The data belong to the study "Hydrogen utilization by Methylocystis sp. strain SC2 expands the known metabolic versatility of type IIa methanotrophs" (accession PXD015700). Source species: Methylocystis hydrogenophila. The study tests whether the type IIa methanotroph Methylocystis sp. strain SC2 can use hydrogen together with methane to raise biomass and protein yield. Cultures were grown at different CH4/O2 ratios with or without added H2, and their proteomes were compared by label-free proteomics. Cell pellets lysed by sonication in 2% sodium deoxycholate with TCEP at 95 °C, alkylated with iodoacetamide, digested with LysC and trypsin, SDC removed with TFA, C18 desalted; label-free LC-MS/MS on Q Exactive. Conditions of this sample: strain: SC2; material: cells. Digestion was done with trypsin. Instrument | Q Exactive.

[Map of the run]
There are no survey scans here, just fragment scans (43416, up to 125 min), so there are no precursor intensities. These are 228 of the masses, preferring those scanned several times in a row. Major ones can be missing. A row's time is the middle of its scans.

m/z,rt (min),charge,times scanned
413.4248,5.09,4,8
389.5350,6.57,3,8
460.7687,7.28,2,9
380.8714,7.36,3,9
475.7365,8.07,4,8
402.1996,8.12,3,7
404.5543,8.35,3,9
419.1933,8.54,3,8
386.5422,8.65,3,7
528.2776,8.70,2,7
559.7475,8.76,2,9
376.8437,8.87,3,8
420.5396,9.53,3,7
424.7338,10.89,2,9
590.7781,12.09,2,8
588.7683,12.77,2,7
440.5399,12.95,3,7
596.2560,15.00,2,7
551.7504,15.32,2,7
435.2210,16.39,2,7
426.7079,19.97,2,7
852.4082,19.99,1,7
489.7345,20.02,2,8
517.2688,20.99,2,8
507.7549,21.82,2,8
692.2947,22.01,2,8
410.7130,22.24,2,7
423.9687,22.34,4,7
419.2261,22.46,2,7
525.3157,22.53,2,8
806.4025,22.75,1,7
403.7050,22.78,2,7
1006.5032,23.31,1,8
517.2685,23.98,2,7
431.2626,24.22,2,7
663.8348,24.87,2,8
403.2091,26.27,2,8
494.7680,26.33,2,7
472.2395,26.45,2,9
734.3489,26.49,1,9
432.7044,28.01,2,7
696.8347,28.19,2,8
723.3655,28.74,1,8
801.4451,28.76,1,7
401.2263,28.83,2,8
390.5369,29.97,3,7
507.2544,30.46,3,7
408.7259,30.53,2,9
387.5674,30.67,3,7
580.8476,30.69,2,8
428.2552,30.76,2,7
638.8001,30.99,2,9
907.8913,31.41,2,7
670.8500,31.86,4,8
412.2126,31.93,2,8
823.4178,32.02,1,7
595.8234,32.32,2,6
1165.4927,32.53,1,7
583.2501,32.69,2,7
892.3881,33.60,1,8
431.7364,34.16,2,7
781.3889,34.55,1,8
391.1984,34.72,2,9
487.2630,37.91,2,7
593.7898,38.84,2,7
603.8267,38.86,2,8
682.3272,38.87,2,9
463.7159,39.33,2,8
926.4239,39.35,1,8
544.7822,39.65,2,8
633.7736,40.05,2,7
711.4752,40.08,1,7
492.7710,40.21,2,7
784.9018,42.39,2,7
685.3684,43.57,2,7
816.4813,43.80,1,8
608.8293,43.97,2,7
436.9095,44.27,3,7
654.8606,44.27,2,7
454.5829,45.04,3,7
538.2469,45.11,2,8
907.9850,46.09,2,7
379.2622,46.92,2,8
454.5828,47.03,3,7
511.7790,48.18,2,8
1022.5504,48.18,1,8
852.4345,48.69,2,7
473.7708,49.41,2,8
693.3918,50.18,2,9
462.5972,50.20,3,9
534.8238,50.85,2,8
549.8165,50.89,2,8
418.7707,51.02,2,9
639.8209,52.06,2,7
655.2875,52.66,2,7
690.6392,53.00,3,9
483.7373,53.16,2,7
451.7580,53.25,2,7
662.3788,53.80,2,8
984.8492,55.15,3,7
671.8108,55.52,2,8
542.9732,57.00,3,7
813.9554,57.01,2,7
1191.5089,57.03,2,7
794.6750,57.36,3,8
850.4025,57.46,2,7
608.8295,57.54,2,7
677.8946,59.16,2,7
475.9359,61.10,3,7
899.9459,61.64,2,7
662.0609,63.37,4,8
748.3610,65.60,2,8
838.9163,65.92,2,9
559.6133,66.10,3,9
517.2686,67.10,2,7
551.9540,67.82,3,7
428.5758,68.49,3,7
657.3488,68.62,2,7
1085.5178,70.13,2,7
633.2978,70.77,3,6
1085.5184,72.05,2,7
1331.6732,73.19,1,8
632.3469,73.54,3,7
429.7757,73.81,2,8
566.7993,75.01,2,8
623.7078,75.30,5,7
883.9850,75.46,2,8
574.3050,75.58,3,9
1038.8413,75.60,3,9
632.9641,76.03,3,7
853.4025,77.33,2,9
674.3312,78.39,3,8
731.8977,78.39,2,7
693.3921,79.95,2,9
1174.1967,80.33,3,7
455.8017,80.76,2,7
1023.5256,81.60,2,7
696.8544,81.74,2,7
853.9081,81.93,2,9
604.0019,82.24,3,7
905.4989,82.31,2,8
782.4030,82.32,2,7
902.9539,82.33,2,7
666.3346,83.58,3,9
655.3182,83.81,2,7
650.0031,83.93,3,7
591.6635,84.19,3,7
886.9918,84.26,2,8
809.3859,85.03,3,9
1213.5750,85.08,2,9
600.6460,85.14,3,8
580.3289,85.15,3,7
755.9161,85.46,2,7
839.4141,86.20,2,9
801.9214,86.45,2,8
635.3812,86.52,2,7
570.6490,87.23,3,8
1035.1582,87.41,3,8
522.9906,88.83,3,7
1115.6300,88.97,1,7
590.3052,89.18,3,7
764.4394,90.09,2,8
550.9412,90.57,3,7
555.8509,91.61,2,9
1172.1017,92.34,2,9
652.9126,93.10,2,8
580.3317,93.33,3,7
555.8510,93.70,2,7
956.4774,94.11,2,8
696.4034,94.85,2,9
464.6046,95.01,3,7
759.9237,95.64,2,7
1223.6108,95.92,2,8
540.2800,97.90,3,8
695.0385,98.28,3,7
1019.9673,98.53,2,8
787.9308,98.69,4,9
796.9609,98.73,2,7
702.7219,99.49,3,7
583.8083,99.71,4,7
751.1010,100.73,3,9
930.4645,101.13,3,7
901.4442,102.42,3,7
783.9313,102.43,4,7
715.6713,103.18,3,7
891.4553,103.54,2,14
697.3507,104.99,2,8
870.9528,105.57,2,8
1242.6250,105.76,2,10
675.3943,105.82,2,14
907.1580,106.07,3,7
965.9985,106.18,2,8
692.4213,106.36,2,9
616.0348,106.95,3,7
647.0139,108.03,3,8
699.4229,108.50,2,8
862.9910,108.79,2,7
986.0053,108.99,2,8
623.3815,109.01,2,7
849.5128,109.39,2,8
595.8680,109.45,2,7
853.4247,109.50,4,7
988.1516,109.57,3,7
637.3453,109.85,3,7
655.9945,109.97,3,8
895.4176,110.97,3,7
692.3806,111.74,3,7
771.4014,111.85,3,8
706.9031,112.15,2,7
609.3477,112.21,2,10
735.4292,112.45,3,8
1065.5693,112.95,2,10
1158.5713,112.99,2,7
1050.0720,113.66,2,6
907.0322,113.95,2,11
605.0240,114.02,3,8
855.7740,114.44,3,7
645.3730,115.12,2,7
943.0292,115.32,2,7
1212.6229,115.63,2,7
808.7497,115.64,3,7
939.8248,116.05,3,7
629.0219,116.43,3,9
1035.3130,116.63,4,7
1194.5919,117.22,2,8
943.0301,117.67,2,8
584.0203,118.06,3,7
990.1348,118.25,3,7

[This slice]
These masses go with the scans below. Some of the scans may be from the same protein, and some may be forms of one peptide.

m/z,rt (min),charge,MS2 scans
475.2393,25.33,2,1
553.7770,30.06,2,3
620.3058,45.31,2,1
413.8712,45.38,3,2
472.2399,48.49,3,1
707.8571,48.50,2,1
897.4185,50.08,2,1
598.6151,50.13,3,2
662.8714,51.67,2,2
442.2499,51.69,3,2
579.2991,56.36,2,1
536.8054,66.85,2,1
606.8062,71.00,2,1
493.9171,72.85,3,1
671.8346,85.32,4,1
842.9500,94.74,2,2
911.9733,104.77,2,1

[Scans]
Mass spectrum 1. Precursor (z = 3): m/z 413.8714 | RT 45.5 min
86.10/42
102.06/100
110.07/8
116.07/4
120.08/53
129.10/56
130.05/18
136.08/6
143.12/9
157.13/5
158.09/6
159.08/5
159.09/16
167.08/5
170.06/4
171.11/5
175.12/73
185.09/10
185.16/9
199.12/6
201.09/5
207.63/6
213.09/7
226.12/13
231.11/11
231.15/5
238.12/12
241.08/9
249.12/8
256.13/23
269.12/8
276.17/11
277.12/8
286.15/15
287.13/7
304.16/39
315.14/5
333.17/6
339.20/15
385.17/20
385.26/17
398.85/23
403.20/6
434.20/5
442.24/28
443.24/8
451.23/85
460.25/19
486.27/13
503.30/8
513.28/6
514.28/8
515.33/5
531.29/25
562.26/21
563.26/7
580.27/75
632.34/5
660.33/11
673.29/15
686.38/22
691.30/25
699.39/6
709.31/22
Peptide: KFPSAEEFER
Chance of being right: 0.99
Could also be: none
Protein: Ubiquinone/menaquinone biosynthesis C-methyltransferase UbiE (ubiE, A0ABX6EH67, Methylocystis rosea)
Peaks accounted for:
86.10/42 [?]
102.06/100 [Imm-E]
110.07/8 [?]
116.07/4 [?]
120.08/53 [Imm-F]
129.10/56 [?]
130.05/18 [?]
136.08/6 [?]
143.12/9 [?]
157.13/5 [?]
158.09/6 [y1-NH3]
159.08/5 [SA internal]
159.09/16 [?]
167.08/5 [PS-H2O internal]
170.06/4 [?]
171.11/5 [?]
175.12/73 [y1]
185.09/10 [PS internal]
185.16/9 [?]
199.12/6 [?]
201.09/5 [AE internal]
207.63/6 [?]
213.09/7 [?]
226.12/13 [y3(2+)]
231.11/11 [?]
231.15/5 [?]
238.12/12 [PSA-H2O internal]
241.08/9 [?]
249.12/8 [EF-CO internal]
256.13/23 [PSA internal]
269.12/8 [?]
276.17/11 [b2]
277.12/8 [EF internal]
286.15/15 [y2-H2O]
287.13/7 [y2-NH3]
304.16/39 [y2]
315.14/5 [?]
333.17/6 [?]
339.20/15 [?]
385.17/20 [PSAE internal]
385.26/17 [?]
398.85/23 [?]
403.20/6 [FPSA internal]
434.20/5 [?]
442.24/28 [b4-H2O]
443.24/8 [?]
451.23/85 [y3]
460.25/19 [b4]
486.27/13 [?]
503.30/8 [a5]
513.28/6 [?]
514.28/8 [?]
515.33/5 [?]
531.29/25 [b5]
562.26/21 [y4-H2O]
563.26/7 [?]
580.27/75 [y4]
632.34/5 [a6]
660.33/11 [b6]
673.29/15 [?]
686.38/22 [?]
691.30/25 [y5-H2O]
699.39/6 [?]
709.31/22 [y5]

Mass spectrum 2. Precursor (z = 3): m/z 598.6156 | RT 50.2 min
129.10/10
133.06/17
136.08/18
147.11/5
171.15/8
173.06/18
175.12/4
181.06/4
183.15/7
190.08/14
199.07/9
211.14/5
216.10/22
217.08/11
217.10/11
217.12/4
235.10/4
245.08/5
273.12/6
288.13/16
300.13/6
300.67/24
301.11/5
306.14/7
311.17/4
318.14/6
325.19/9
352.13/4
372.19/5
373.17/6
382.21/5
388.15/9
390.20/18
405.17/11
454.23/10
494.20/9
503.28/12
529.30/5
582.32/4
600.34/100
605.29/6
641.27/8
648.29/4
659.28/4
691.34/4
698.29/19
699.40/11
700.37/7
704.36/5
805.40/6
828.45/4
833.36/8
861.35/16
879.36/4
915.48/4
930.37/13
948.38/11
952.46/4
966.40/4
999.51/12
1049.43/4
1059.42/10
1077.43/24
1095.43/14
Peptide: EGSTHFGYSEVPLNEK
Chance of being right: 0.98
Could also be: none
Protein: Ubiquinone/menaquinone biosynthesis C-methyltransferase UbiE (ubiE, A0ABX6EH67, Methylocystis rosea)
Peaks accounted for:
129.10/10 [y1-H2O]
133.06/17 [?]
136.08/18 [Imm-Y]
147.11/5 [y1]
171.15/8 [?]
173.06/18 [?]
175.12/4 [?]
181.06/4 [?]
183.15/7 [PL-CO internal]
190.08/14 [?]
199.07/9 [SE-H2O internal]
211.14/5 [PL internal]
216.10/22 [?]
217.08/11 [SE internal]
217.10/11 [?]
217.12/4 [?]
235.10/4 [?]
245.08/5 [?]
273.12/6 [?]
288.13/16 [?]
300.13/6 [?]
300.67/24 [y5(2+)]
301.11/5 [?]
306.14/7 [?]
311.17/4 [?]
318.14/6 [?]
325.19/9 [PLN internal]
352.13/4 [?]
372.19/5 [y3-H2O]
373.17/6 [y3-NH3]
382.21/5 [?]
388.15/9 [?]
390.20/18 [y3]
405.17/11 [?]
454.23/10 [PLNE internal]
494.20/9 [b5-H2O]
503.28/12 [y4]
529.30/5 [?]
582.32/4 [y5-H2O]
600.34/100 [y5]
605.29/6 [?]
641.27/8 [b6-H2O]
648.29/4 [?]
659.28/4 [b6]
691.34/4 [?]
698.29/19 [b7-H2O]
699.40/11 [y6]
700.37/7 [?]
704.36/5 [?]
805.40/6 [?]
828.45/4 [y7]
833.36/8 [?]
861.35/16 [b8-H2O]
879.36/4 [b8]
915.48/4 [y8]
930.37/13 [?]
948.38/11 [b9-H2O]
952.46/4 [?]
966.40/4 [b9]
999.51/12 [?]
1049.43/4 [?]
1059.42/10 [?]
1077.43/24 [b10-H2O]
1095.43/14 [b10]

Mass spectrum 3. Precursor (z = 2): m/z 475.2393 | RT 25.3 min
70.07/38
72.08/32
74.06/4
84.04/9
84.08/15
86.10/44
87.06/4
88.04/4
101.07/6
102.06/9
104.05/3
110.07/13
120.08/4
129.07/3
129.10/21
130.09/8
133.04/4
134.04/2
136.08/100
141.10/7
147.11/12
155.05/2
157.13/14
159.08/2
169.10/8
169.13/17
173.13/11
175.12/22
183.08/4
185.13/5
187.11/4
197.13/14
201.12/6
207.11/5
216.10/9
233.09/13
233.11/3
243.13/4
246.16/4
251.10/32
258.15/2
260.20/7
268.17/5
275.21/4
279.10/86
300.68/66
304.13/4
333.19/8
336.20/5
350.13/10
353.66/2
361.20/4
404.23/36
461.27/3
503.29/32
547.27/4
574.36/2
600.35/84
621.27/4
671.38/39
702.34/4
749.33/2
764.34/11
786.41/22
Peptide: YDAPVASAR
Chance of being right: 0.99
Could also be: none
Protein: Transglutaminase family protein (EHO51_10300, A0A3G8M689, Methylocystis rosea)
Peaks accounted for:
70.07/38 [Imm-P]
72.08/32 [Imm-V]
74.06/4 [?]
84.04/9 [?]
84.08/15 [?]
86.10/44 [?]
87.06/4 [?]
88.04/4 [Imm-D]
101.07/6 [?]
102.06/9 [?]
104.05/3 [?]
110.07/13 [?]
120.08/4 [?]
129.07/3 [?]
129.10/21 [?]
130.09/8 [?]
133.04/4 [?]
134.04/2 [?]
136.08/100 [Imm-Y]
141.10/7 [AP-CO internal]
147.11/12 [?]
155.05/2 [?]
157.13/14 [?]
159.08/2 [AS internal]
169.10/8 [AP internal]
169.13/17 [PV-CO internal]
173.13/11 [?]
175.12/22 [y1]
183.08/4 [?]
185.13/5 [?]
187.11/4 [?]
197.13/14 [PV internal]
201.12/6 [?]
207.11/5 [?]
216.10/9 [?]
233.09/13 [?]
233.11/3 [?]
243.13/4 [?]
246.16/4 [y2]
251.10/32 [a2]
258.15/2 [VAS internal]
260.20/7 [?]
268.17/5 [APV internal]
275.21/4 [?]
279.10/86 [b2]
300.68/66 [y6(2+)]
304.13/4 [?]
333.19/8 [y3]
336.20/5 [y7(2+)]
350.13/10 [b3]
353.66/2 [?]
361.20/4 [?]
404.23/36 [y4]
461.27/3 [?]
503.29/32 [y5]
547.27/4 [?]
574.36/2 [?]
600.35/84 [y6]
621.27/4 [?]
671.38/39 [y7]
702.34/4 [?]
749.33/2 [?]
764.34/11 [?]
786.41/22 [y8]

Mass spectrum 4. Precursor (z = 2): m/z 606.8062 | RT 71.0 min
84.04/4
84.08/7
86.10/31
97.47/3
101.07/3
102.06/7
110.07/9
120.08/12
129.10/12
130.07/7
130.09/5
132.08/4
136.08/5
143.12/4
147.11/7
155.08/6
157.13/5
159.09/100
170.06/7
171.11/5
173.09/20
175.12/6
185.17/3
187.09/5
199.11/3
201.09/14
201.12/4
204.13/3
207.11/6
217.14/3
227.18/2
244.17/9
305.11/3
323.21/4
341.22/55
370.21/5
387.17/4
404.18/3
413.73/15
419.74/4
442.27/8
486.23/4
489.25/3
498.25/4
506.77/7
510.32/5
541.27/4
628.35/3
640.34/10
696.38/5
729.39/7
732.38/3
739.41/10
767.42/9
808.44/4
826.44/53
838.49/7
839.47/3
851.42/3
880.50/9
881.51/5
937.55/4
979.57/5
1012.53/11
Peptide: AEWPTWTPPK
Chance of being right: 0.99
Could also be: none
Protein: L,D-transpeptidase (LMG27198_23570, A0A9W6LS69, Methylocystis echinoides)
Peaks accounted for:
84.04/4 [Imm-E-H2O]
84.08/7 [Imm-K-NH3]
86.10/31 [?]
97.47/3 [?]
101.07/3 [?]
102.06/7 [Imm-E]
110.07/9 [?]
120.08/12 [?]
129.10/12 [y1-H2O]
130.07/7 [?]
130.09/5 [y1-NH3]
132.08/4 [?]
136.08/5 [?]
143.12/4 [?]
147.11/7 [y1]
155.08/6 [?]
157.13/5 [?]
159.09/100 [Imm-W]
170.06/7 [?]
171.11/5 [PT-CO internal]
173.09/20 [a2]
175.12/6 [?]
185.17/3 [?]
187.09/5 [?]
199.11/3 [PT internal]
201.09/14 [b2]
201.12/4 [?]
204.13/3 [?]
207.11/6 [?]
217.14/3 [?]
227.18/2 [?]
244.17/9 [y2]
305.11/3 [?]
323.21/4 [y3-H2O]
341.22/55 [y3]
370.21/5 [?]
387.17/4 [b3]
404.18/3 [?]
413.73/15 [y7(2+)]
419.74/4 [?]
442.27/8 [y4]
486.23/4 [PTWT internal]
489.25/3 [?]
498.25/4 [y8-NH3(2+)]
506.77/7 [y8(2+)]
510.32/5 [?]
541.27/4 [?]
628.35/3 [y5]
640.34/10 [?]
696.38/5 [?]
729.39/7 [y6]
732.38/3 [?]
739.41/10 [?]
767.42/9 [?]
808.44/4 [y7-H2O]
826.44/53 [y7]
838.49/7 [?]
839.47/3 [?]
851.42/3 [?]
880.50/9 [?]
881.51/5 [?]
937.55/4 [?]
979.57/5 [?]
1012.53/11 [y8]
Likely also present: RAPDTVVVVLAADHVVR, 3+, precursor 606.35. Ions: y1 175.12, y4 510.32, b5 541.27, b6 640.34, y6 696.38, b7 739.41, y7 767.42, y8 880.50, b9 937.55, y9 979.57

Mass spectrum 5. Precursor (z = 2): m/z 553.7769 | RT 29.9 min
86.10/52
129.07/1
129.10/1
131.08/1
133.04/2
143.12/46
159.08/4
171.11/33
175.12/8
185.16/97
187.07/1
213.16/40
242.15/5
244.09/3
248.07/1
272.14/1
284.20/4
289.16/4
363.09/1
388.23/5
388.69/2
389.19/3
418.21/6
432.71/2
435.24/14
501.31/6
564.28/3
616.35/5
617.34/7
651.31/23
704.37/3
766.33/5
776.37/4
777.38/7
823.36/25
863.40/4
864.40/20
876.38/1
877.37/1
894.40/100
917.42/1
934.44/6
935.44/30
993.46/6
Peptide: LVAGDSEPYR
Chance of being right: 0.99
Could also be: none
Protein: Ubiquinone/menaquinone biosynthesis C-methyltransferase UbiE (ubiE, A0ABX6EH67, Methylocystis rosea)
Peaks accounted for:
86.10/52 [Imm-L/I]
129.07/1 [AG internal]
129.10/1 [?]
131.08/1 [?]
133.04/2 [?]
143.12/46 [VA-CO internal]
159.08/4 [?]
171.11/33 [VA internal]
175.12/8 [y1]
185.16/97 [a2]
187.07/1 [?]
213.16/40 [b2]
242.15/5 [?]
244.09/3 [AGD internal]
248.07/1 [?]
272.14/1 [?]
284.20/4 [b3]
289.16/4 [?]
363.09/1 [?]
388.23/5 [?]
388.69/2 [?]
389.19/3 [?]
418.21/6 [y3-NH3]
432.71/2 [?]
435.24/14 [y3]
501.31/6 [?]
564.28/3 [y4]
616.35/5 [?]
617.34/7 [?]
651.31/23 [y5]
704.37/3 [?]
766.33/5 [y6]
776.37/4 [?]
777.38/7 [?]
823.36/25 [y7]
863.40/4 [?]
864.40/20 [?]
876.38/1 [y8-H2O]
877.37/1 [y8-NH3]
894.40/100 [y8]
917.42/1 [?]
934.44/6 [?]
935.44/30 [?]
993.46/6 [y9]

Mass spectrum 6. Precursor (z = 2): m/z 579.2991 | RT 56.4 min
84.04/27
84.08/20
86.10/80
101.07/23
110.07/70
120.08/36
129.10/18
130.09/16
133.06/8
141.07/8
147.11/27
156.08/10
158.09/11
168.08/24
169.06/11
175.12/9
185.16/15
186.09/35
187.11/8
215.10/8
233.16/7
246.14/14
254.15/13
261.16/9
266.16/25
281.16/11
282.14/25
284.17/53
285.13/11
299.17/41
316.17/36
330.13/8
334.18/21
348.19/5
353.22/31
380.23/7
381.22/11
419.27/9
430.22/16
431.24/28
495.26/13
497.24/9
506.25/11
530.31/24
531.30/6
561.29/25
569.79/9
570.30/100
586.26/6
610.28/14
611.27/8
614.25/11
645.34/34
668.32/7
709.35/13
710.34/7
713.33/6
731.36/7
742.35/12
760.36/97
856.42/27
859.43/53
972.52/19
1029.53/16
Peptide: QGLVDDVFHK
Chance of being right: 0.99
Could also be: none
Protein: Ubiquinone/menaquinone biosynthesis C-methyltransferase UbiE (ubiE, A0ABX6EH67, Methylocystis rosea)
Peaks accounted for:
84.04/27 [Imm-Q-NH3]
84.08/20 [Imm-K-NH3]
86.10/80 [Imm-L/I]
101.07/23 [a1]
110.07/70 [Imm-H]
120.08/36 [Imm-F]
129.10/18 [y1-H2O]
130.09/16 [y1-NH3]
133.06/8 [?]
141.07/8 [?]
147.11/27 [y1]
156.08/10 [?]
158.09/11 [a2]
168.08/24 [b2-H2O]
169.06/11 [b2-NH3]
175.12/9 [?]
185.16/15 [?]
186.09/35 [b2]
187.11/8 [VD-CO internal]
215.10/8 [VD internal]
233.16/7 [?]
246.14/14 [?]
254.15/13 [?]
261.16/9 [?]
266.16/25 [y2-H2O]
281.16/11 [b3-H2O]
282.14/25 [b3-NH3]
284.17/53 [y2]
285.13/11 [FH internal]
299.17/41 [b3]
316.17/36 [?]
330.13/8 [VDD internal]
334.18/21 [?]
348.19/5 [?]
353.22/31 [?]
380.23/7 [b4-H2O]
381.22/11 [b4-NH3]
419.27/9 [?]
430.22/16 [y7(2+)]
431.24/28 [y3]
495.26/13 [b5-H2O]
497.24/9 [b9-H2O(2+)]
506.25/11 [b9(2+)]
530.31/24 [y4]
531.30/6 [?]
561.29/25 [?]
569.79/9 [?]
570.30/100 [p-H2O(2+)]
586.26/6 [?]
610.28/14 [b6-H2O]
611.27/8 [b6-NH3]
614.25/11 [?]
645.34/34 [y5]
668.32/7 [?]
709.35/13 [b7-H2O]
710.34/7 [?]
713.33/6 [?]
731.36/7 [?]
742.35/12 [y6-H2O]
760.36/97 [y6]
856.42/27 [b8-H2O]
859.43/53 [y7]
972.52/19 [y8]
1029.53/16 [y9]

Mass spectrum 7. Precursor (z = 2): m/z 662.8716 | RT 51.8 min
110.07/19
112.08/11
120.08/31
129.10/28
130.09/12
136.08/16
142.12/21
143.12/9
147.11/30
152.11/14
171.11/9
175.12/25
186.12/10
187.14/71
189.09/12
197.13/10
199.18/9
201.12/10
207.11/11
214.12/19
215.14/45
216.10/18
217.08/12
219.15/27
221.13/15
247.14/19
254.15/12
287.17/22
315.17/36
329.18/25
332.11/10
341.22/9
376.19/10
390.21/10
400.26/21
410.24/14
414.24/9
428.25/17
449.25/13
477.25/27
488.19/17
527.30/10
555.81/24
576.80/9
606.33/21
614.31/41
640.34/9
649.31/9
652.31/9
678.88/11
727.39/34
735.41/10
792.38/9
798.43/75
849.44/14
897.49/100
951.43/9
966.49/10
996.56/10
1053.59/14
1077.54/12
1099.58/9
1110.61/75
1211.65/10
Peptide: LTGGVVAIHSGWK
Chance of being right: 0.99
Could also be: none
Protein: Ubiquinone/menaquinone biosynthesis C-methyltransferase UbiE (ubiE, A0ABX6EH67, Methylocystis rosea)
Peaks accounted for:
110.07/19 [Imm-H]
112.08/11 [?]
120.08/31 [?]
129.10/28 [y1-H2O]
130.09/12 [y1-NH3]
136.08/16 [?]
142.12/21 [?]
143.12/9 [VA-CO internal]
147.11/30 [y1]
152.11/14 [?]
171.11/9 [VA internal]
175.12/25 [?]
186.12/10 [?]
187.14/71 [a2]
189.09/12 [?]
197.13/10 [b2-H2O]
199.18/9 [?]
201.12/10 [?]
207.11/11 [?]
214.12/19 [GGV internal]
215.14/45 [b2]
216.10/18 [TGG internal]
217.08/12 [?]
219.15/27 [?]
221.13/15 [?]
247.14/19 [?]
254.15/12 [b3-H2O]
287.17/22 [?]
315.17/36 [TGGV internal]
329.18/25 [b4]
332.11/10 [?]
341.22/9 [?]
376.19/10 [?]
390.21/10 [y3]
400.26/21 [a5]
410.24/14 [b5-H2O]
414.24/9 [?]
428.25/17 [b5]
449.25/13 [y8(2+)]
477.25/27 [y4]
488.19/17 [?]
527.30/10 [y10(2+)]
555.81/24 [y11(2+)]
576.80/9 [?]
606.33/21 [y12(2+)]
614.31/41 [y5]
640.34/9 [?]
649.31/9 [?]
652.31/9 [?]
678.88/11 [?]
727.39/34 [y6]
735.41/10 [?]
792.38/9 [?]
798.43/75 [y7]
849.44/14 [?]
897.49/100 [y8]
951.43/9 [?]
966.49/10 [?]
996.56/10 [y9]
1053.59/14 [y10]
1077.54/12 [?]
1099.58/9 [?]
1110.61/75 [y11]
1211.65/10 [y12]

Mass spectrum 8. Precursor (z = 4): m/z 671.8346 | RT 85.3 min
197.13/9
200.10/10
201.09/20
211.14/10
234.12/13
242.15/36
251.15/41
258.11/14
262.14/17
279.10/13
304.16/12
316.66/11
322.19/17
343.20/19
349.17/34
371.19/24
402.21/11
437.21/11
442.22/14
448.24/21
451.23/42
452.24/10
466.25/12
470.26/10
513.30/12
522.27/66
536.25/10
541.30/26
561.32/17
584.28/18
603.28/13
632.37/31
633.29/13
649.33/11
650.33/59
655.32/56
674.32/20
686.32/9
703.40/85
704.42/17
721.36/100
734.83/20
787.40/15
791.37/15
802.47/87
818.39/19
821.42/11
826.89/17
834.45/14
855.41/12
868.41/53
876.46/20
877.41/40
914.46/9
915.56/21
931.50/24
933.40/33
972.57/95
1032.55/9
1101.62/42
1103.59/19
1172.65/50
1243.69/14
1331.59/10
Peptide: no confident match

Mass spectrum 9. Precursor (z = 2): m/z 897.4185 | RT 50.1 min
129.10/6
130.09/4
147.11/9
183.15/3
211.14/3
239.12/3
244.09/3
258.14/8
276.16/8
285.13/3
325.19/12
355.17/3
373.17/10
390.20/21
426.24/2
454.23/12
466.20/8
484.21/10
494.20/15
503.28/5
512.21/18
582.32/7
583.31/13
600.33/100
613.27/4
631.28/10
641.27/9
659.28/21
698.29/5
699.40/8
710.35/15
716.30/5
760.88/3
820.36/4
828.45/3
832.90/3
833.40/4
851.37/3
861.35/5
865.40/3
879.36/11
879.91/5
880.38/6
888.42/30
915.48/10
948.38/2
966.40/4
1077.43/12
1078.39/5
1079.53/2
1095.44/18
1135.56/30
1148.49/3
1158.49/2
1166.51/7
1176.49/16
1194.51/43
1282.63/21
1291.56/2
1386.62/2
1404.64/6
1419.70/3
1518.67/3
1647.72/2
Same neutral mass as scan 2, at another charge and at about the same time. Shared peaks include that scan's b10, y1, y3, y4, y5, y6, y7 and y8.
Peptide: EGSTHFGYSEVPLNEK
Chance of being right: 0.99
Could also be: none
Protein: Ubiquinone/menaquinone biosynthesis C-methyltransferase UbiE (ubiE, A0ABX6EH67, Methylocystis rosea)
Peaks accounted for:
129.10/6 [y1-H2O]
130.09/4 [y1-NH3]
147.11/9 [y1]
183.15/3 [PL-CO internal]
211.14/3 [PL internal]
239.12/3 [TH internal]
244.09/3 [NE internal]
258.14/8 [y2-H2O]
276.16/8 [y2]
285.13/3 [HF internal]
325.19/12 [PLN internal]
355.17/3 [?]
373.17/10 [y3-NH3]
390.20/21 [y3]
426.24/2 [?]
454.23/12 [PLNE internal]
466.20/8 [?]
484.21/10 [a5]
494.20/15 [b5-H2O]
503.28/5 [y4]
512.21/18 [b5]
582.32/7 [y5-H2O]
583.31/13 [y5-NH3]
600.33/100 [y5]
613.27/4 [?]
631.28/10 [a6]
641.27/9 [b6-H2O]
659.28/21 [b6]
698.29/5 [b7-H2O]
699.40/8 [y6]
710.35/15 [y12(2+)]
716.30/5 [b7]
760.88/3 [y13(2+)]
820.36/4 [?]
828.45/3 [y7]
832.90/3 [y15(2+)]
833.40/4 [y15(2+) iso1]
851.37/3 [a8]
861.35/5 [b8-H2O]
865.40/3 [?]
879.36/11 [b8]
879.91/5 [?]
880.38/6 [?]
888.42/30 [p-H2O(2+)]
915.48/10 [y8]
948.38/2 [b9-H2O]
966.40/4 [b9]
1077.43/12 [b10-H2O]
1078.39/5 [?]
1079.53/2 [?]
1095.44/18 [b10]
1135.56/30 [y10]
1148.49/3 [?]
1158.49/2 [?]
1166.51/7 [a11]
1176.49/16 [b11-H2O]
1194.51/43 [b11]
1282.63/21 [y11]
1291.56/2 [b12]
1386.62/2 [b13-H2O]
1404.64/6 [b13]
1419.70/3 [y12]
1518.67/3 [?]
1647.72/2 [b15]

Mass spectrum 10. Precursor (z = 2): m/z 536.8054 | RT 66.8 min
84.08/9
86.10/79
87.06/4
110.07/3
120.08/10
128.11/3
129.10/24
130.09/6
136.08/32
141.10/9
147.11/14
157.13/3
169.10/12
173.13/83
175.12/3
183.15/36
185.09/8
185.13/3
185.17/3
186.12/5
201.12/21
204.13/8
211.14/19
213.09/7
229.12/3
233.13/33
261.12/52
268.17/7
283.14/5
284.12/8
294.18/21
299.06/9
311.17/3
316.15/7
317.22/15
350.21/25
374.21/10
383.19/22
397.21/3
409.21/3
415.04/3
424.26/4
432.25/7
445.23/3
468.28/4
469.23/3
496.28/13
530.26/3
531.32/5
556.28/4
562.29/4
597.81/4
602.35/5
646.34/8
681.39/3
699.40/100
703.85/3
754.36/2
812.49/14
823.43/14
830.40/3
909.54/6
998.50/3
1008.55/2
Peptide: YPIPAVDIGK
Chance of being right: 0.99
Could also be: none
Protein: L,D-transpeptidase (LMG27198_23570, A0A9W6LS69, Methylocystis echinoides)
Peaks accounted for:
84.08/9 [Imm-K-NH3]
86.10/79 [Imm-L/I]
87.06/4 [?]
110.07/3 [?]
120.08/10 [?]
128.11/3 [?]
129.10/24 [y1-H2O]
130.09/6 [y1-NH3]
136.08/32 [Imm-Y]
141.10/9 [PA-CO internal]
147.11/14 [y1]
157.13/3 [?]
169.10/12 [PA internal]
173.13/83 [?]
175.12/3 [?]
183.15/36 [PI-CO internal]
185.09/8 [?]
185.13/3 [?]
185.17/3 [?]
186.12/5 [y2-H2O]
201.12/21 [DI-CO internal]
204.13/8 [y2]
211.14/19 [PI internal]
213.09/7 [?]
229.12/3 [DI internal]
233.13/33 [a2]
261.12/52 [b2]
268.17/7 [PAV internal]
283.14/5 [?]
284.12/8 [?]
294.18/21 [?]
299.06/9 [?]
311.17/3 [?]
316.15/7 [?]
317.22/15 [y3]
350.21/25 [y7(2+)]
374.21/10 [b3]
383.19/22 [PAVD internal]
397.21/3 [?]
409.21/3 [?]
415.04/3 [?]
424.26/4 [?]
432.25/7 [y4]
445.23/3 [?]
468.28/4 [?]
469.23/3 [?]
496.28/13 [PAVDI internal]
530.26/3 [?]
531.32/5 [?]
556.28/4 [?]
562.29/4 [?]
597.81/4 [?]
602.35/5 [y6]
646.34/8 [?]
681.39/3 [y7-H2O]
699.40/100 [y7]
703.85/3 [?]
754.36/2 [?]
812.49/14 [y8]
823.43/14 [?]
830.40/3 [?]
909.54/6 [y9]
998.50/3 [?]
1008.55/2 [?]

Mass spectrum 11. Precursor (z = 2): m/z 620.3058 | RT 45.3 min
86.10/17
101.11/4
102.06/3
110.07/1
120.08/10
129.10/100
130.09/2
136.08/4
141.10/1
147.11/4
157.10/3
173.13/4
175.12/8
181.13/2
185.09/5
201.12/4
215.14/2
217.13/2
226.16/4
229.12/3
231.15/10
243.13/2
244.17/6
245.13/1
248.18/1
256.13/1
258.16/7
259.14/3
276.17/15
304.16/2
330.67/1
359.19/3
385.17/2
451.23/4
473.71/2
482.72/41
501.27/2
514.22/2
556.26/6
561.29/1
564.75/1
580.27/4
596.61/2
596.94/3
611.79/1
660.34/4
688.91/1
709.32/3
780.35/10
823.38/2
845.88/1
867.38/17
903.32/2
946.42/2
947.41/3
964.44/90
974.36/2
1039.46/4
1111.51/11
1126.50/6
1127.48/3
Same neutral mass as scan 1, at another charge and at about the same time. Shared peaks include scan 1's b2, b6, y1, y2, y3, y4 and y5.
Peptide: KFPSAEEFER
Chance of being right: 0.99
Could also be: none
Protein: Ubiquinone/menaquinone biosynthesis C-methyltransferase UbiE (ubiE, A0ABX6EH67, Methylocystis rosea)
Peaks accounted for:
86.10/17 [?]
101.11/4 [a1]
102.06/3 [Imm-E]
110.07/1 [?]
120.08/10 [Imm-F]
129.10/100 [?]
130.09/2 [?]
136.08/4 [?]
141.10/1 [?]
147.11/4 [?]
157.10/3 [PS-CO internal]
173.13/4 [?]
175.12/8 [y1]
181.13/2 [?]
185.09/5 [PS internal]
201.12/4 [?]
215.14/2 [?]
217.13/2 [FP-CO internal]
226.16/4 [?]
229.12/3 [?]
231.15/10 [?]
243.13/2 [?]
244.17/6 [?]
245.13/1 [FP internal]
248.18/1 [a2]
256.13/1 [PSA internal]
258.16/7 [b2-H2O]
259.14/3 [b2-NH3]
276.17/15 [b2]
304.16/2 [y2]
330.67/1 [b6(2+)]
359.19/3 [?]
385.17/2 [PSAE internal]
451.23/4 [y3]
473.71/2 [y8-H2O(2+)]
482.72/41 [y8(2+)]
501.27/2 [?]
514.22/2 [?]
556.26/6 [y9(2+)]
561.29/1 [?]
564.75/1 [?]
580.27/4 [y4]
596.61/2 [?]
596.94/3 [?]
611.79/1 [p-NH3(2+)]
660.34/4 [b6]
688.91/1 [?]
709.32/3 [y5]
780.35/10 [y6]
823.38/2 [?]
845.88/1 [?]
867.38/17 [y7]
903.32/2 [?]
946.42/2 [?]
947.41/3 [y8-NH3]
964.44/90 [y8]
974.36/2 [?]
1039.46/4 [?]
1111.51/11 [y9]
1126.50/6 [?]
1127.48/3 [?]

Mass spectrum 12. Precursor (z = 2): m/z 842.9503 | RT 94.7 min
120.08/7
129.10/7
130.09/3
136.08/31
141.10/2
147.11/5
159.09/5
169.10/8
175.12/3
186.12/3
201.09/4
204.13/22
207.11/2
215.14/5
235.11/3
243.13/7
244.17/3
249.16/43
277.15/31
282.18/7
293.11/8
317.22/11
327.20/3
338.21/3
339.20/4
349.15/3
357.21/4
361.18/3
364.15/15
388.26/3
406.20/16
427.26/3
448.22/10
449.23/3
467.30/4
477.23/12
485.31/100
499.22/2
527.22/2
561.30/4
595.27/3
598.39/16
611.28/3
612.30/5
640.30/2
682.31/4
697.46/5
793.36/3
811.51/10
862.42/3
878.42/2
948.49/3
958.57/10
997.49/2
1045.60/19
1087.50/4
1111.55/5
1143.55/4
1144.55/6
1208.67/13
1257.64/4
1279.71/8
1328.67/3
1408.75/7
Peptide: LYEAYSFNVIPAIGK
Chance of being right: 0.99
Could also be: none
Protein: Ubiquinone/menaquinone biosynthesis C-methyltransferase UbiE (ubiE, A0ABX6EH67, Methylocystis rosea)
Peaks accounted for:
120.08/7 [Imm-F]
129.10/7 [y1-H2O]
130.09/3 [y1-NH3]
136.08/31 [Imm-Y]
141.10/2 [PA-CO internal]
147.11/5 [y1]
159.09/5 [?]
169.10/8 [PA internal]
175.12/3 [?]
186.12/3 [y2-H2O]
201.09/4 [EA internal]
204.13/22 [y2]
207.11/2 [AY-CO internal]
215.14/5 [?]
235.11/3 [AY internal]
243.13/7 [?]
244.17/3 [?]
249.16/43 [a2]
277.15/31 [b2]
282.18/7 [IPA internal]
293.11/8 [YE internal]
317.22/11 [y3]
327.20/3 [NVI internal]
338.21/3 [?]
339.20/4 [PAIG internal]
349.15/3 [SFN internal]
357.21/4 [?]
361.18/3 [FNV internal]
364.15/15 [YEA internal]
388.26/3 [y4]
406.20/16 [b3]
427.26/3 [?]
448.22/10 [SFNV internal]
449.23/3 [?]
467.30/4 [?]
477.23/12 [b4]
485.31/100 [y5]
499.22/2 [?]
527.22/2 [YEAY internal]
561.30/4 [?]
595.27/3 [?]
598.39/16 [y6]
611.28/3 [?]
612.30/5 [a5]
640.30/2 [b5]
682.31/4 [?]
697.46/5 [y7]
793.36/3 [?]
811.51/10 [y8]
862.42/3 [?]
878.42/2 [?]
948.49/3 [?]
958.57/10 [y9]
997.49/2 [?]
1045.60/19 [y10]
1087.50/4 [b9]
1111.55/5 [?]
1143.55/4 [?]
1144.55/6 [?]
1208.67/13 [y11]
1257.64/4 [?]
1279.71/8 [y12]
1328.67/3 [?]
1408.75/7 [y13]

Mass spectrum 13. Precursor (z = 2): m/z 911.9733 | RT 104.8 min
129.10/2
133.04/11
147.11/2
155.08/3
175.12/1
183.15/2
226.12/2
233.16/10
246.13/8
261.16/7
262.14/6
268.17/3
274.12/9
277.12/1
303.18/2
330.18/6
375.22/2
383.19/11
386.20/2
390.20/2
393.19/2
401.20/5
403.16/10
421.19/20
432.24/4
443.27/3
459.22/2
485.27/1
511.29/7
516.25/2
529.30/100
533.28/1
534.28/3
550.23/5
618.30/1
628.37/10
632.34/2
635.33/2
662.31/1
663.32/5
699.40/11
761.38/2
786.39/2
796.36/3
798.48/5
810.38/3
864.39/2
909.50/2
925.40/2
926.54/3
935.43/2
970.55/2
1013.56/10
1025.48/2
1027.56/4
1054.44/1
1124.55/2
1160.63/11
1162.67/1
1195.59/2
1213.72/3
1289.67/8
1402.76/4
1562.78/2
Peptide: FLC(+57.02)LEFSQVAVPGLDK
Chance of being right: 0.99
Could also be: none
Protein: Ubiquinone/menaquinone biosynthesis C-methyltransferase UbiE (ubiE, A0ABX6EH67, Methylocystis rosea)
Peaks accounted for:
129.10/2 [y1-H2O]
133.04/11 [Imm-C(cam)]
147.11/2 [y1]
155.08/3 [PG internal]
175.12/1 [?]
183.15/2 [?]
226.12/2 [?]
233.16/10 [a2]
246.13/8 [LC(+57.02)-CO internal]
261.16/7 [b2]
262.14/6 [y2]
268.17/3 [AVP internal]
274.12/9 [LC(+57.02) internal]
277.12/1 [EF internal]
303.18/2 [?]
330.18/6 [?]
375.22/2 [y3]
383.19/11 [PGLD internal]
386.20/2 [SQVA internal]
390.20/2 [LEF internal]
393.19/2 [a3]
401.20/5 [?]
403.16/10 [C(+57.02)LE internal]
421.19/20 [b3]
432.24/4 [y4]
443.27/3 [?]
459.22/2 [?]
485.27/1 [?]
511.29/7 [y5-H2O]
516.25/2 [LC(+57.02)LE internal]
529.30/100 [y5]
533.28/1 [?]
534.28/3 [b4]
550.23/5 [C(+57.02)LEF internal]
618.30/1 [?]
628.37/10 [y6]
632.34/2 [?]
635.33/2 [?]
662.31/1 [?]
663.32/5 [b5]
699.40/11 [y7]
761.38/2 [?]
786.39/2 [?]
796.36/3 [?]
798.48/5 [y8]
810.38/3 [b6]
864.39/2 [?]
909.50/2 [y9-NH3]
925.40/2 [?]
926.54/3 [?]
935.43/2 [?]
970.55/2 [?]
1013.56/10 [y10]
1025.48/2 [b8]
1027.56/4 [?]
1054.44/1 [?]
1124.55/2 [b9]
1160.63/11 [y11]
1162.67/1 [?]
1195.59/2 [b10]
1213.72/3 [?]
1289.67/8 [y12]
1402.76/4 [y13]
1562.78/2 [y14]

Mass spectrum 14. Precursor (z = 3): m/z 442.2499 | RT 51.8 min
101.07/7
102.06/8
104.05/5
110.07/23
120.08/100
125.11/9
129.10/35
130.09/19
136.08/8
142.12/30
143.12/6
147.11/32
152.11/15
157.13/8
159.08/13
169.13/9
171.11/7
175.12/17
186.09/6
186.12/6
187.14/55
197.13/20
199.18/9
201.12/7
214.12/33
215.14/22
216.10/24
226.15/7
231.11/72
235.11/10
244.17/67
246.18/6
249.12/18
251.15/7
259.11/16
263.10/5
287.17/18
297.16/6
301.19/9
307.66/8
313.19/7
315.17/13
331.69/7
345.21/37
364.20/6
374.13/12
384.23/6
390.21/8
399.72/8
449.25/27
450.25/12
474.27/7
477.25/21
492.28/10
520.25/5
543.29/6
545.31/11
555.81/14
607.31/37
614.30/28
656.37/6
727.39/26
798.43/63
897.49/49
Same neutral mass as scan 7, at another charge and at about the same time. Shared peaks include scan 7's y3, y4, y5, y6, y7, y8, y8(2+) and y11(2+).
Peptide: LTGGVVAIHSGWK
Chance of being right: 0.99
Could also be: none
Protein: Ubiquinone/menaquinone biosynthesis C-methyltransferase UbiE (ubiE, A0ABX6EH67, Methylocystis rosea)
Peaks accounted for:
101.07/7 [?]
102.06/8 [?]
104.05/5 [?]
110.07/23 [Imm-H]
120.08/100 [?]
125.11/9 [?]
129.10/35 [y1-H2O]
130.09/19 [y1-NH3]
136.08/8 [?]
142.12/30 [?]
143.12/6 [VA-CO internal]
147.11/32 [y1]
152.11/15 [?]
157.13/8 [?]
159.08/13 [TG internal]
169.13/9 [?]
171.11/7 [VA internal]
175.12/17 [?]
186.09/6 [?]
186.12/6 [?]
187.14/55 [a2]
197.13/20 [b2-H2O]
199.18/9 [?]
201.12/7 [?]
214.12/33 [GGV internal]
215.14/22 [b2]
216.10/24 [TGG internal]
226.15/7 [?]
231.11/72 [?]
235.11/10 [?]
244.17/67 [a3]
246.18/6 [?]
249.12/18 [?]
251.15/7 [IH internal]
259.11/16 [?]
263.10/5 [?]
287.17/18 [?]
297.16/6 [?]
301.19/9 [?]
307.66/8 [y5(2+)]
313.19/7 [GGVV internal]
315.17/13 [TGGV internal]
331.69/7 [?]
345.21/37 [?]
364.20/6 [y6(2+)]
374.13/12 [?]
384.23/6 [?]
390.21/8 [y3]
399.72/8 [y7(2+)]
449.25/27 [y8(2+)]
450.25/12 [?]
474.27/7 [?]
477.25/21 [y4]
492.28/10 [?]
520.25/5 [?]
543.29/6 [?]
545.31/11 [?]
555.81/14 [y11(2+)]
607.31/37 [?]
614.30/28 [y5]
656.37/6 [?]
727.39/26 [y6]
798.43/63 [y7]
897.49/49 [y8]

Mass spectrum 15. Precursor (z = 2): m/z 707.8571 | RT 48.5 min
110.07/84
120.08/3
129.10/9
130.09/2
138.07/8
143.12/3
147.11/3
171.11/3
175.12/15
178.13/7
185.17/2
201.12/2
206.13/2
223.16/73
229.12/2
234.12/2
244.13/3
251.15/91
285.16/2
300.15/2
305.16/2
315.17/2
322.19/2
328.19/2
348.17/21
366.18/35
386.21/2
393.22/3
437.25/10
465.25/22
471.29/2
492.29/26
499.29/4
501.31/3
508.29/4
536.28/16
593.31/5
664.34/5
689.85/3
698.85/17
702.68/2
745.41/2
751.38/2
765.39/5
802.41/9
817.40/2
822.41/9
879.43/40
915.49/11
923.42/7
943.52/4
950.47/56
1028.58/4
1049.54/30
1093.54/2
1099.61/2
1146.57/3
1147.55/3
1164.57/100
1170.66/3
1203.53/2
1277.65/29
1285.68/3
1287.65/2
Peptide: HLDVAGGTGDVAFR
Chance of being right: 0.99
Could also be: none
Protein: Ubiquinone/menaquinone biosynthesis C-methyltransferase UbiE (ubiE, A0ABX6EH67, Methylocystis rosea)
Peaks accounted for:
110.07/84 [Imm-H]
120.08/3 [Imm-F]
129.10/9 [?]
130.09/2 [?]
138.07/8 [?]
143.12/3 [VA-CO internal]
147.11/3 [?]
171.11/3 [VA internal]
175.12/15 [y1]
178.13/7 [?]
185.17/2 [?]
201.12/2 [LD-CO internal]
206.13/2 [?]
223.16/73 [a2]
229.12/2 [LD internal]
234.12/2 [?]
244.13/3 [?]
251.15/91 [b2]
285.16/2 [VAGG internal]
300.15/2 [?]
305.16/2 [y2-NH3]
315.17/2 [?]
322.19/2 [y2]
328.19/2 [LDV internal]
348.17/21 [b3-H2O]
366.18/35 [b3]
386.21/2 [?]
393.22/3 [y3]
437.25/10 [a4]
465.25/22 [b4]
471.29/2 [?]
492.29/26 [y4]
499.29/4 [?]
501.31/3 [?]
508.29/4 [a5]
536.28/16 [b5]
593.31/5 [b6]
664.34/5 [y6]
689.85/3 [?]
698.85/17 [p-H2O(2+)]
702.68/2 [?]
745.41/2 [?]
751.38/2 [b8]
765.39/5 [y7]
802.41/9 [?]
817.40/2 [?]
822.41/9 [y8]
879.43/40 [y9]
915.49/11 [?]
923.42/7 [b10]
943.52/4 [?]
950.47/56 [y10]
1028.58/4 [?]
1049.54/30 [y11]
1093.54/2 [b12]
1099.61/2 [?]
1146.57/3 [?]
1147.55/3 [?]
1164.57/100 [y12]
1170.66/3 [?]
1203.53/2 [?]
1277.65/29 [y13]
1285.68/3 [?]
1287.65/2 [?]

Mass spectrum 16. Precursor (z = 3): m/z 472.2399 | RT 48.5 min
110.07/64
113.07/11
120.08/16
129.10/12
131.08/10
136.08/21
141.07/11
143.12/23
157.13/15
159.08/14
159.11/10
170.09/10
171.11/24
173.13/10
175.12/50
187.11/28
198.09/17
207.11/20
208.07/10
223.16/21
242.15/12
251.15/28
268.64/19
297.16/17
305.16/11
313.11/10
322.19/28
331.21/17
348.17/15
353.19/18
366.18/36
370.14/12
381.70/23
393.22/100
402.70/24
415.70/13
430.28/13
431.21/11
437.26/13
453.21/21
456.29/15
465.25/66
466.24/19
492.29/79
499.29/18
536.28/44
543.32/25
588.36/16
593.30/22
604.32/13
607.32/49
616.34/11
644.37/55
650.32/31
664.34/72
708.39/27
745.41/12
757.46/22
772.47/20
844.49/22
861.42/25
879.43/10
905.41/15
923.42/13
The same neutral mass as scan 15, at another charge and at about the same time. Shared peaks include scan 15's b6, b10, y1, y2, y3, y4, y6 and y9.
Peptide: HLDVAGGTGDVAFR
Chance of being right: 0.99
Could also be: none
Protein: Ubiquinone/menaquinone biosynthesis C-methyltransferase UbiE (ubiE, A0ABX6EH67, Methylocystis rosea)
Peaks accounted for:
110.07/64 [Imm-H]
113.07/11 [?]
120.08/16 [Imm-F]
129.10/12 [?]
131.08/10 [GT-CO internal]
136.08/21 [?]
141.07/11 [GT-H2O internal]
143.12/23 [VA-CO internal]
157.13/15 [?]
159.08/14 [GT internal]
159.11/10 [?]
170.09/10 [?]
171.11/24 [VA internal]
173.13/10 [?]
175.12/50 [y1]
187.11/28 [?]
198.09/17 [?]
207.11/20 [?]
208.07/10 [?]
223.16/21 [a2]
242.15/12 [?]
251.15/28 [b2]
268.64/19 [b5(2+)]
297.16/17 [b6(2+)]
305.16/11 [y2-NH3]
313.11/10 [?]
322.19/28 [y2]
331.21/17 [?]
348.17/15 [b3-H2O]
353.19/18 [?]
366.18/36 [b3]
370.14/12 [?]
381.70/23 [?]
393.22/100 [y3]
402.70/24 [y8-H2O(2+)]
415.70/13 [?]
430.28/13 [?]
431.21/11 [y9-H2O(2+)]
437.26/13 [?]
453.21/21 [b10-H2O(2+)]
456.29/15 [?]
465.25/66 [b4]
466.24/19 [?]
492.29/79 [y4]
499.29/18 [?]
536.28/44 [b5]
543.32/25 [?]
588.36/16 [?]
593.30/22 [b6]
604.32/13 [?]
607.32/49 [y5]
616.34/11 [?]
644.37/55 [?]
650.32/31 [b7]
664.34/72 [y6]
708.39/27 [?]
745.41/12 [?]
757.46/22 [?]
772.47/20 [?]
844.49/22 [?]
861.42/25 [y9-H2O]
879.43/10 [y9]
905.41/15 [b10-H2O]
923.42/13 [b10]
Likely also present: VSLTSPIAR, 2+, precursor 472.28. Ions: b2 187.11, y4 456.29, y5 543.32, y6 644.37, y7 757.46, y8 844.49

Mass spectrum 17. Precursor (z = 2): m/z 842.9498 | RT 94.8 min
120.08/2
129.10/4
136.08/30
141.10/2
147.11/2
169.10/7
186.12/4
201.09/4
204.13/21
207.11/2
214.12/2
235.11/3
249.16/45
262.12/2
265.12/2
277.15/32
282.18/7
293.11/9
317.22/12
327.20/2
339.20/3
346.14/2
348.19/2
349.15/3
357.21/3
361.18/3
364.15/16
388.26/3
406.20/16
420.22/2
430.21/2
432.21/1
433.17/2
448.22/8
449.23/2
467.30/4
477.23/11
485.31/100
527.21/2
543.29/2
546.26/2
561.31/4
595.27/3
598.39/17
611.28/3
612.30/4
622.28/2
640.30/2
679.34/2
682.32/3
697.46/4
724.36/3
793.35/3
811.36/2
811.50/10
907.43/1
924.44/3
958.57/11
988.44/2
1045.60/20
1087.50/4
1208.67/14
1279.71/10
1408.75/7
Same precursor as scan 12 and at about the same time. Shared peaks include scan 12's y6, y7, y8, y9, y10, y11, y12 and y13.
Peptide: LYEAYSFNVIPAIGK
Chance of being right: 0.99
Could also be: none
Protein: Ubiquinone/menaquinone biosynthesis C-methyltransferase UbiE (ubiE, A0ABX6EH67, Methylocystis rosea)
Peaks accounted for:
120.08/2 [Imm-F]
129.10/4 [y1-H2O]
136.08/30 [Imm-Y]
141.10/2 [PA-CO internal]
147.11/2 [y1]
169.10/7 [PA internal]
186.12/4 [y2-H2O]
201.09/4 [EA internal]
204.13/21 [y2]
207.11/2 [AY-CO internal]
214.12/2 [NV internal]
235.11/3 [AY internal]
249.16/45 [a2]
262.12/2 [FN internal]
265.12/2 [YE-CO internal]
277.15/32 [b2]
282.18/7 [IPA internal]
293.11/9 [YE internal]
317.22/12 [y3]
327.20/2 [NVI internal]
339.20/3 [PAIG internal]
346.14/2 [YEA-H2O internal]
348.19/2 [?]
349.15/3 [SFN internal]
357.21/3 [?]
361.18/3 [?]
364.15/16 [YEA internal]
388.26/3 [y4]
406.20/16 [b3]
420.22/2 [?]
430.21/2 [?]
432.21/1 [?]
433.17/2 [?]
448.22/8 [SFNV internal]
449.23/2 [?]
467.30/4 [?]
477.23/11 [b4]
485.31/100 [y5]
527.21/2 [YEAY internal]
543.29/2 [?]
546.26/2 [?]
561.31/4 [?]
595.27/3 [?]
598.39/17 [y6]
611.28/3 [?]
612.30/4 [a5]
622.28/2 [b5-H2O]
640.30/2 [b5]
679.34/2 [?]
682.32/3 [?]
697.46/4 [y7]
724.36/3 [?]
793.35/3 [?]
811.36/2 [?]
811.50/10 [y8]
907.43/1 [?]
924.44/3 [?]
958.57/11 [y9]
988.44/2 [b8]
1045.60/20 [y10]
1087.50/4 [b9]
1208.67/14 [y11]
1279.71/10 [y12]
1408.75/7 [y13]

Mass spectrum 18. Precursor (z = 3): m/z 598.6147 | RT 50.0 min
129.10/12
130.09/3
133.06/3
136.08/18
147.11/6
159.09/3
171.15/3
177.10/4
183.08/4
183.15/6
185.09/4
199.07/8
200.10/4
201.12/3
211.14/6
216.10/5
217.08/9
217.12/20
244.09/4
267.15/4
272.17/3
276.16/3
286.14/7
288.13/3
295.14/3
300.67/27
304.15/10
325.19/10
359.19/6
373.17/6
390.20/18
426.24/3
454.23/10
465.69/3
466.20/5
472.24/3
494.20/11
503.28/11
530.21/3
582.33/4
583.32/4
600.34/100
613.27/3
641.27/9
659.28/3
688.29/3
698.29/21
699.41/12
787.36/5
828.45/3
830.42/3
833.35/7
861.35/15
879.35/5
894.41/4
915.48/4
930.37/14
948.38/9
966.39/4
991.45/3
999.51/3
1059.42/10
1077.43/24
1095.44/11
Same neutral mass as scan 9, in a different charge state and at about the same time. Shared peaks include scan 9's y1, y2, y3, y4, y5, y6, y7 and y8.
Peptide: EGSTHFGYSEVPLNEK
Chance of being right: 0.98
Could also be: none
Protein: Ubiquinone/menaquinone biosynthesis C-methyltransferase UbiE (ubiE, A0ABX6EH67, Methylocystis rosea)
Peaks accounted for:
129.10/12 [y1-H2O]
130.09/3 [y1-NH3]
133.06/3 [?]
136.08/18 [Imm-Y]
147.11/6 [y1]
159.09/3 [?]
171.15/3 [?]
177.10/4 [?]
183.08/4 [?]
183.15/6 [PL-CO internal]
185.09/4 [?]
199.07/8 [SE-H2O internal]
200.10/4 [?]
201.12/3 [?]
211.14/6 [PL internal]
216.10/5 [NE-CO internal]
217.08/9 [SE internal]
217.12/20 [?]
244.09/4 [NE internal]
267.15/4 [?]
272.17/3 [?]
276.16/3 [y2]
286.14/7 [?]
288.13/3 [?]
295.14/3 [?]
300.67/27 [y5(2+)]
304.15/10 [?]
325.19/10 [PLN internal]
359.19/6 [?]
373.17/6 [y3-NH3]
390.20/18 [y3]
426.24/3 [?]
454.23/10 [PLNE internal]
465.69/3 [?]
466.20/5 [?]
472.24/3 [?]
494.20/11 [b5-H2O]
503.28/11 [y4]
530.21/3 [?]
582.33/4 [y5-H2O]
583.32/4 [?]
600.34/100 [y5]
613.27/3 [?]
641.27/9 [b6-H2O]
659.28/3 [b6]
688.29/3 [?]
698.29/21 [b7-H2O]
699.41/12 [y6]
787.36/5 [?]
828.45/3 [y7]
830.42/3 [?]
833.35/7 [?]
861.35/15 [b8-H2O]
879.35/5 [?]
894.41/4 [?]
915.48/4 [y8]
930.37/14 [?]
948.38/9 [b9-H2O]
966.39/4 [b9]
991.45/3 [?]
999.51/3 [?]
1059.42/10 [?]
1077.43/24 [b10-H2O]
1095.44/11 [b10]

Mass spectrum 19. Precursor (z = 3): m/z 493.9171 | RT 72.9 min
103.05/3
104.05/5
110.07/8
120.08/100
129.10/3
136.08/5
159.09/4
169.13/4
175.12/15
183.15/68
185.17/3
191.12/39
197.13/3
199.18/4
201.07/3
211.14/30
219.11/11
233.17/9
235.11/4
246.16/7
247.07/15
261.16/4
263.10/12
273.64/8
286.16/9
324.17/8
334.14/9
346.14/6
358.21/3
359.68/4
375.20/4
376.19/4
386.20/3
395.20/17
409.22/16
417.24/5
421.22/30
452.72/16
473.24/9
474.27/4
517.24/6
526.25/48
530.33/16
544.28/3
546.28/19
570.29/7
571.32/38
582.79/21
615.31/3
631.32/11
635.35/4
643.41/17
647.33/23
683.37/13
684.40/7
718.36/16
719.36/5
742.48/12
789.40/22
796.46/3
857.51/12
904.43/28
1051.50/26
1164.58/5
Peptide: FAPLFDAATHYAR
Chance of being right: 0.99
Could also be: none
Protein: Transglutaminase family protein (EHO51_10300, A0A3G8M689, Methylocystis rosea)
Peaks accounted for:
103.05/3 [?]
104.05/5 [?]
110.07/8 [Imm-H]
120.08/100 [Imm-F]
129.10/3 [?]
136.08/5 [Imm-Y]
159.09/4 [?]
169.13/4 [?]
175.12/15 [y1]
183.15/68 [PL-CO internal]
185.17/3 [?]
191.12/39 [a2]
197.13/3 [?]
199.18/4 [?]
201.07/3 [?]
211.14/30 [PL internal]
219.11/11 [b2]
233.17/9 [LF-CO internal]
235.11/4 [YA internal]
246.16/7 [y2]
247.07/15 [?]
261.16/4 [LF internal]
263.10/12 [FD internal]
273.64/8 [y4(2+)]
286.16/9 [?]
324.17/8 [y5(2+)]
334.14/9 [FDA internal]
346.14/6 [?]
358.21/3 [PLF internal]
359.68/4 [y6(2+)]
375.20/4 [?]
376.19/4 [LFD internal]
386.20/3 [y7-H2O(2+)]
395.20/17 [y7(2+)]
409.22/16 [y3]
417.24/5 [?]
421.22/30 [y11(3+)]
452.72/16 [y8(2+)]
473.24/9 [PLFD internal]
474.27/4 [?]
517.24/6 [y9-H2O(2+)]
526.25/48 [y9(2+)]
530.33/16 [?]
544.28/3 [PLFDA internal]
546.28/19 [y4]
570.29/7 [?]
571.32/38 [?]
582.79/21 [y10(2+)]
615.31/3 [PLFDAA internal]
631.32/11 [y11(2+)]
635.35/4 [?]
643.41/17 [?]
647.33/23 [y5]
683.37/13 [?]
684.40/7 [?]
718.36/16 [y6]
719.36/5 [?]
742.48/12 [?]
789.40/22 [y7]
796.46/3 [?]
857.51/12 [?]
904.43/28 [y8]
1051.50/26 [y9]
1164.58/5 [y10]
Likely also present: APTTAQIIIPVAER, 3+, precursor 493.96. Ions: y3 375.20, y4 474.27, b6 570.29, y5 571.32, b7 683.37, y6 684.40, b8 796.46

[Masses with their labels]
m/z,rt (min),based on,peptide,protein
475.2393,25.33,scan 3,YDAPVASAR,Transglutaminase family protein (A0A3G8M689)
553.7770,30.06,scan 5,LVAGDSEPYR,ubiE
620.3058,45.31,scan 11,KFPSAEEFER,ubiE
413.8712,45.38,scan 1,KFPSAEEFER,ubiE
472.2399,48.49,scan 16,HLDVAGGTGDVAFR,ubiE
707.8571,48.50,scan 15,HLDVAGGTGDVAFR,ubiE
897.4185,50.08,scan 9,EGSTHFGYSEVPLNEK,ubiE
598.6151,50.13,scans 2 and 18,EGSTHFGYSEVPLNEK,ubiE
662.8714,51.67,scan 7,LTGGVVAIHSGWK,ubiE
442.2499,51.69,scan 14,LTGGVVAIHSGWK,ubiE
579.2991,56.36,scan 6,QGLVDDVFHK,ubiE
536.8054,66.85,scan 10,YPIPAVDIGK,"L,D-transpeptidase (A0A9W6LS69)"
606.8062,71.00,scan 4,AEWPTWTPPK,"L,D-transpeptidase (A0A9W6LS69)"
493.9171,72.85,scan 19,FAPLFDAATHYAR,Transglutaminase family protein (A0A3G8M689)
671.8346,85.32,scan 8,unknown,-
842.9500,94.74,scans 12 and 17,LYEAYSFNVIPAIGK,ubiE
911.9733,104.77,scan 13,FLC(+57.02)LEFSQVAVPGLDK,ubiE

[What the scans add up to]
- Scans 1, 2, 5, 6, 7, 9, 11, 12, 13, 14, 15, 16, 17 and 18: 8 peptides of Ubiquinone/menaquinone biosynthesis C-methyltransferase UbiE (ubiE, A0ABX6EH67, Methylocystis rosea). These scans cover residues 9-34, 72-85, 170-210, 218-227 and 242-254 of its 255 residues.
- Scans 3 and 19: 2 peptides of Transglutaminase family protein (EHO51_10300, A0A3G8M689, Methylocystis rosea). These scans cover residues 13-21 and 124-136 of its 293 residues.
- Scans 4 and 10: 2 peptides of L,D-transpeptidase (LMG27198_23570, A0A9W6LS69, Methylocystis echinoides). These scans cover residues 69-78 and 141-150 of its 235 residues.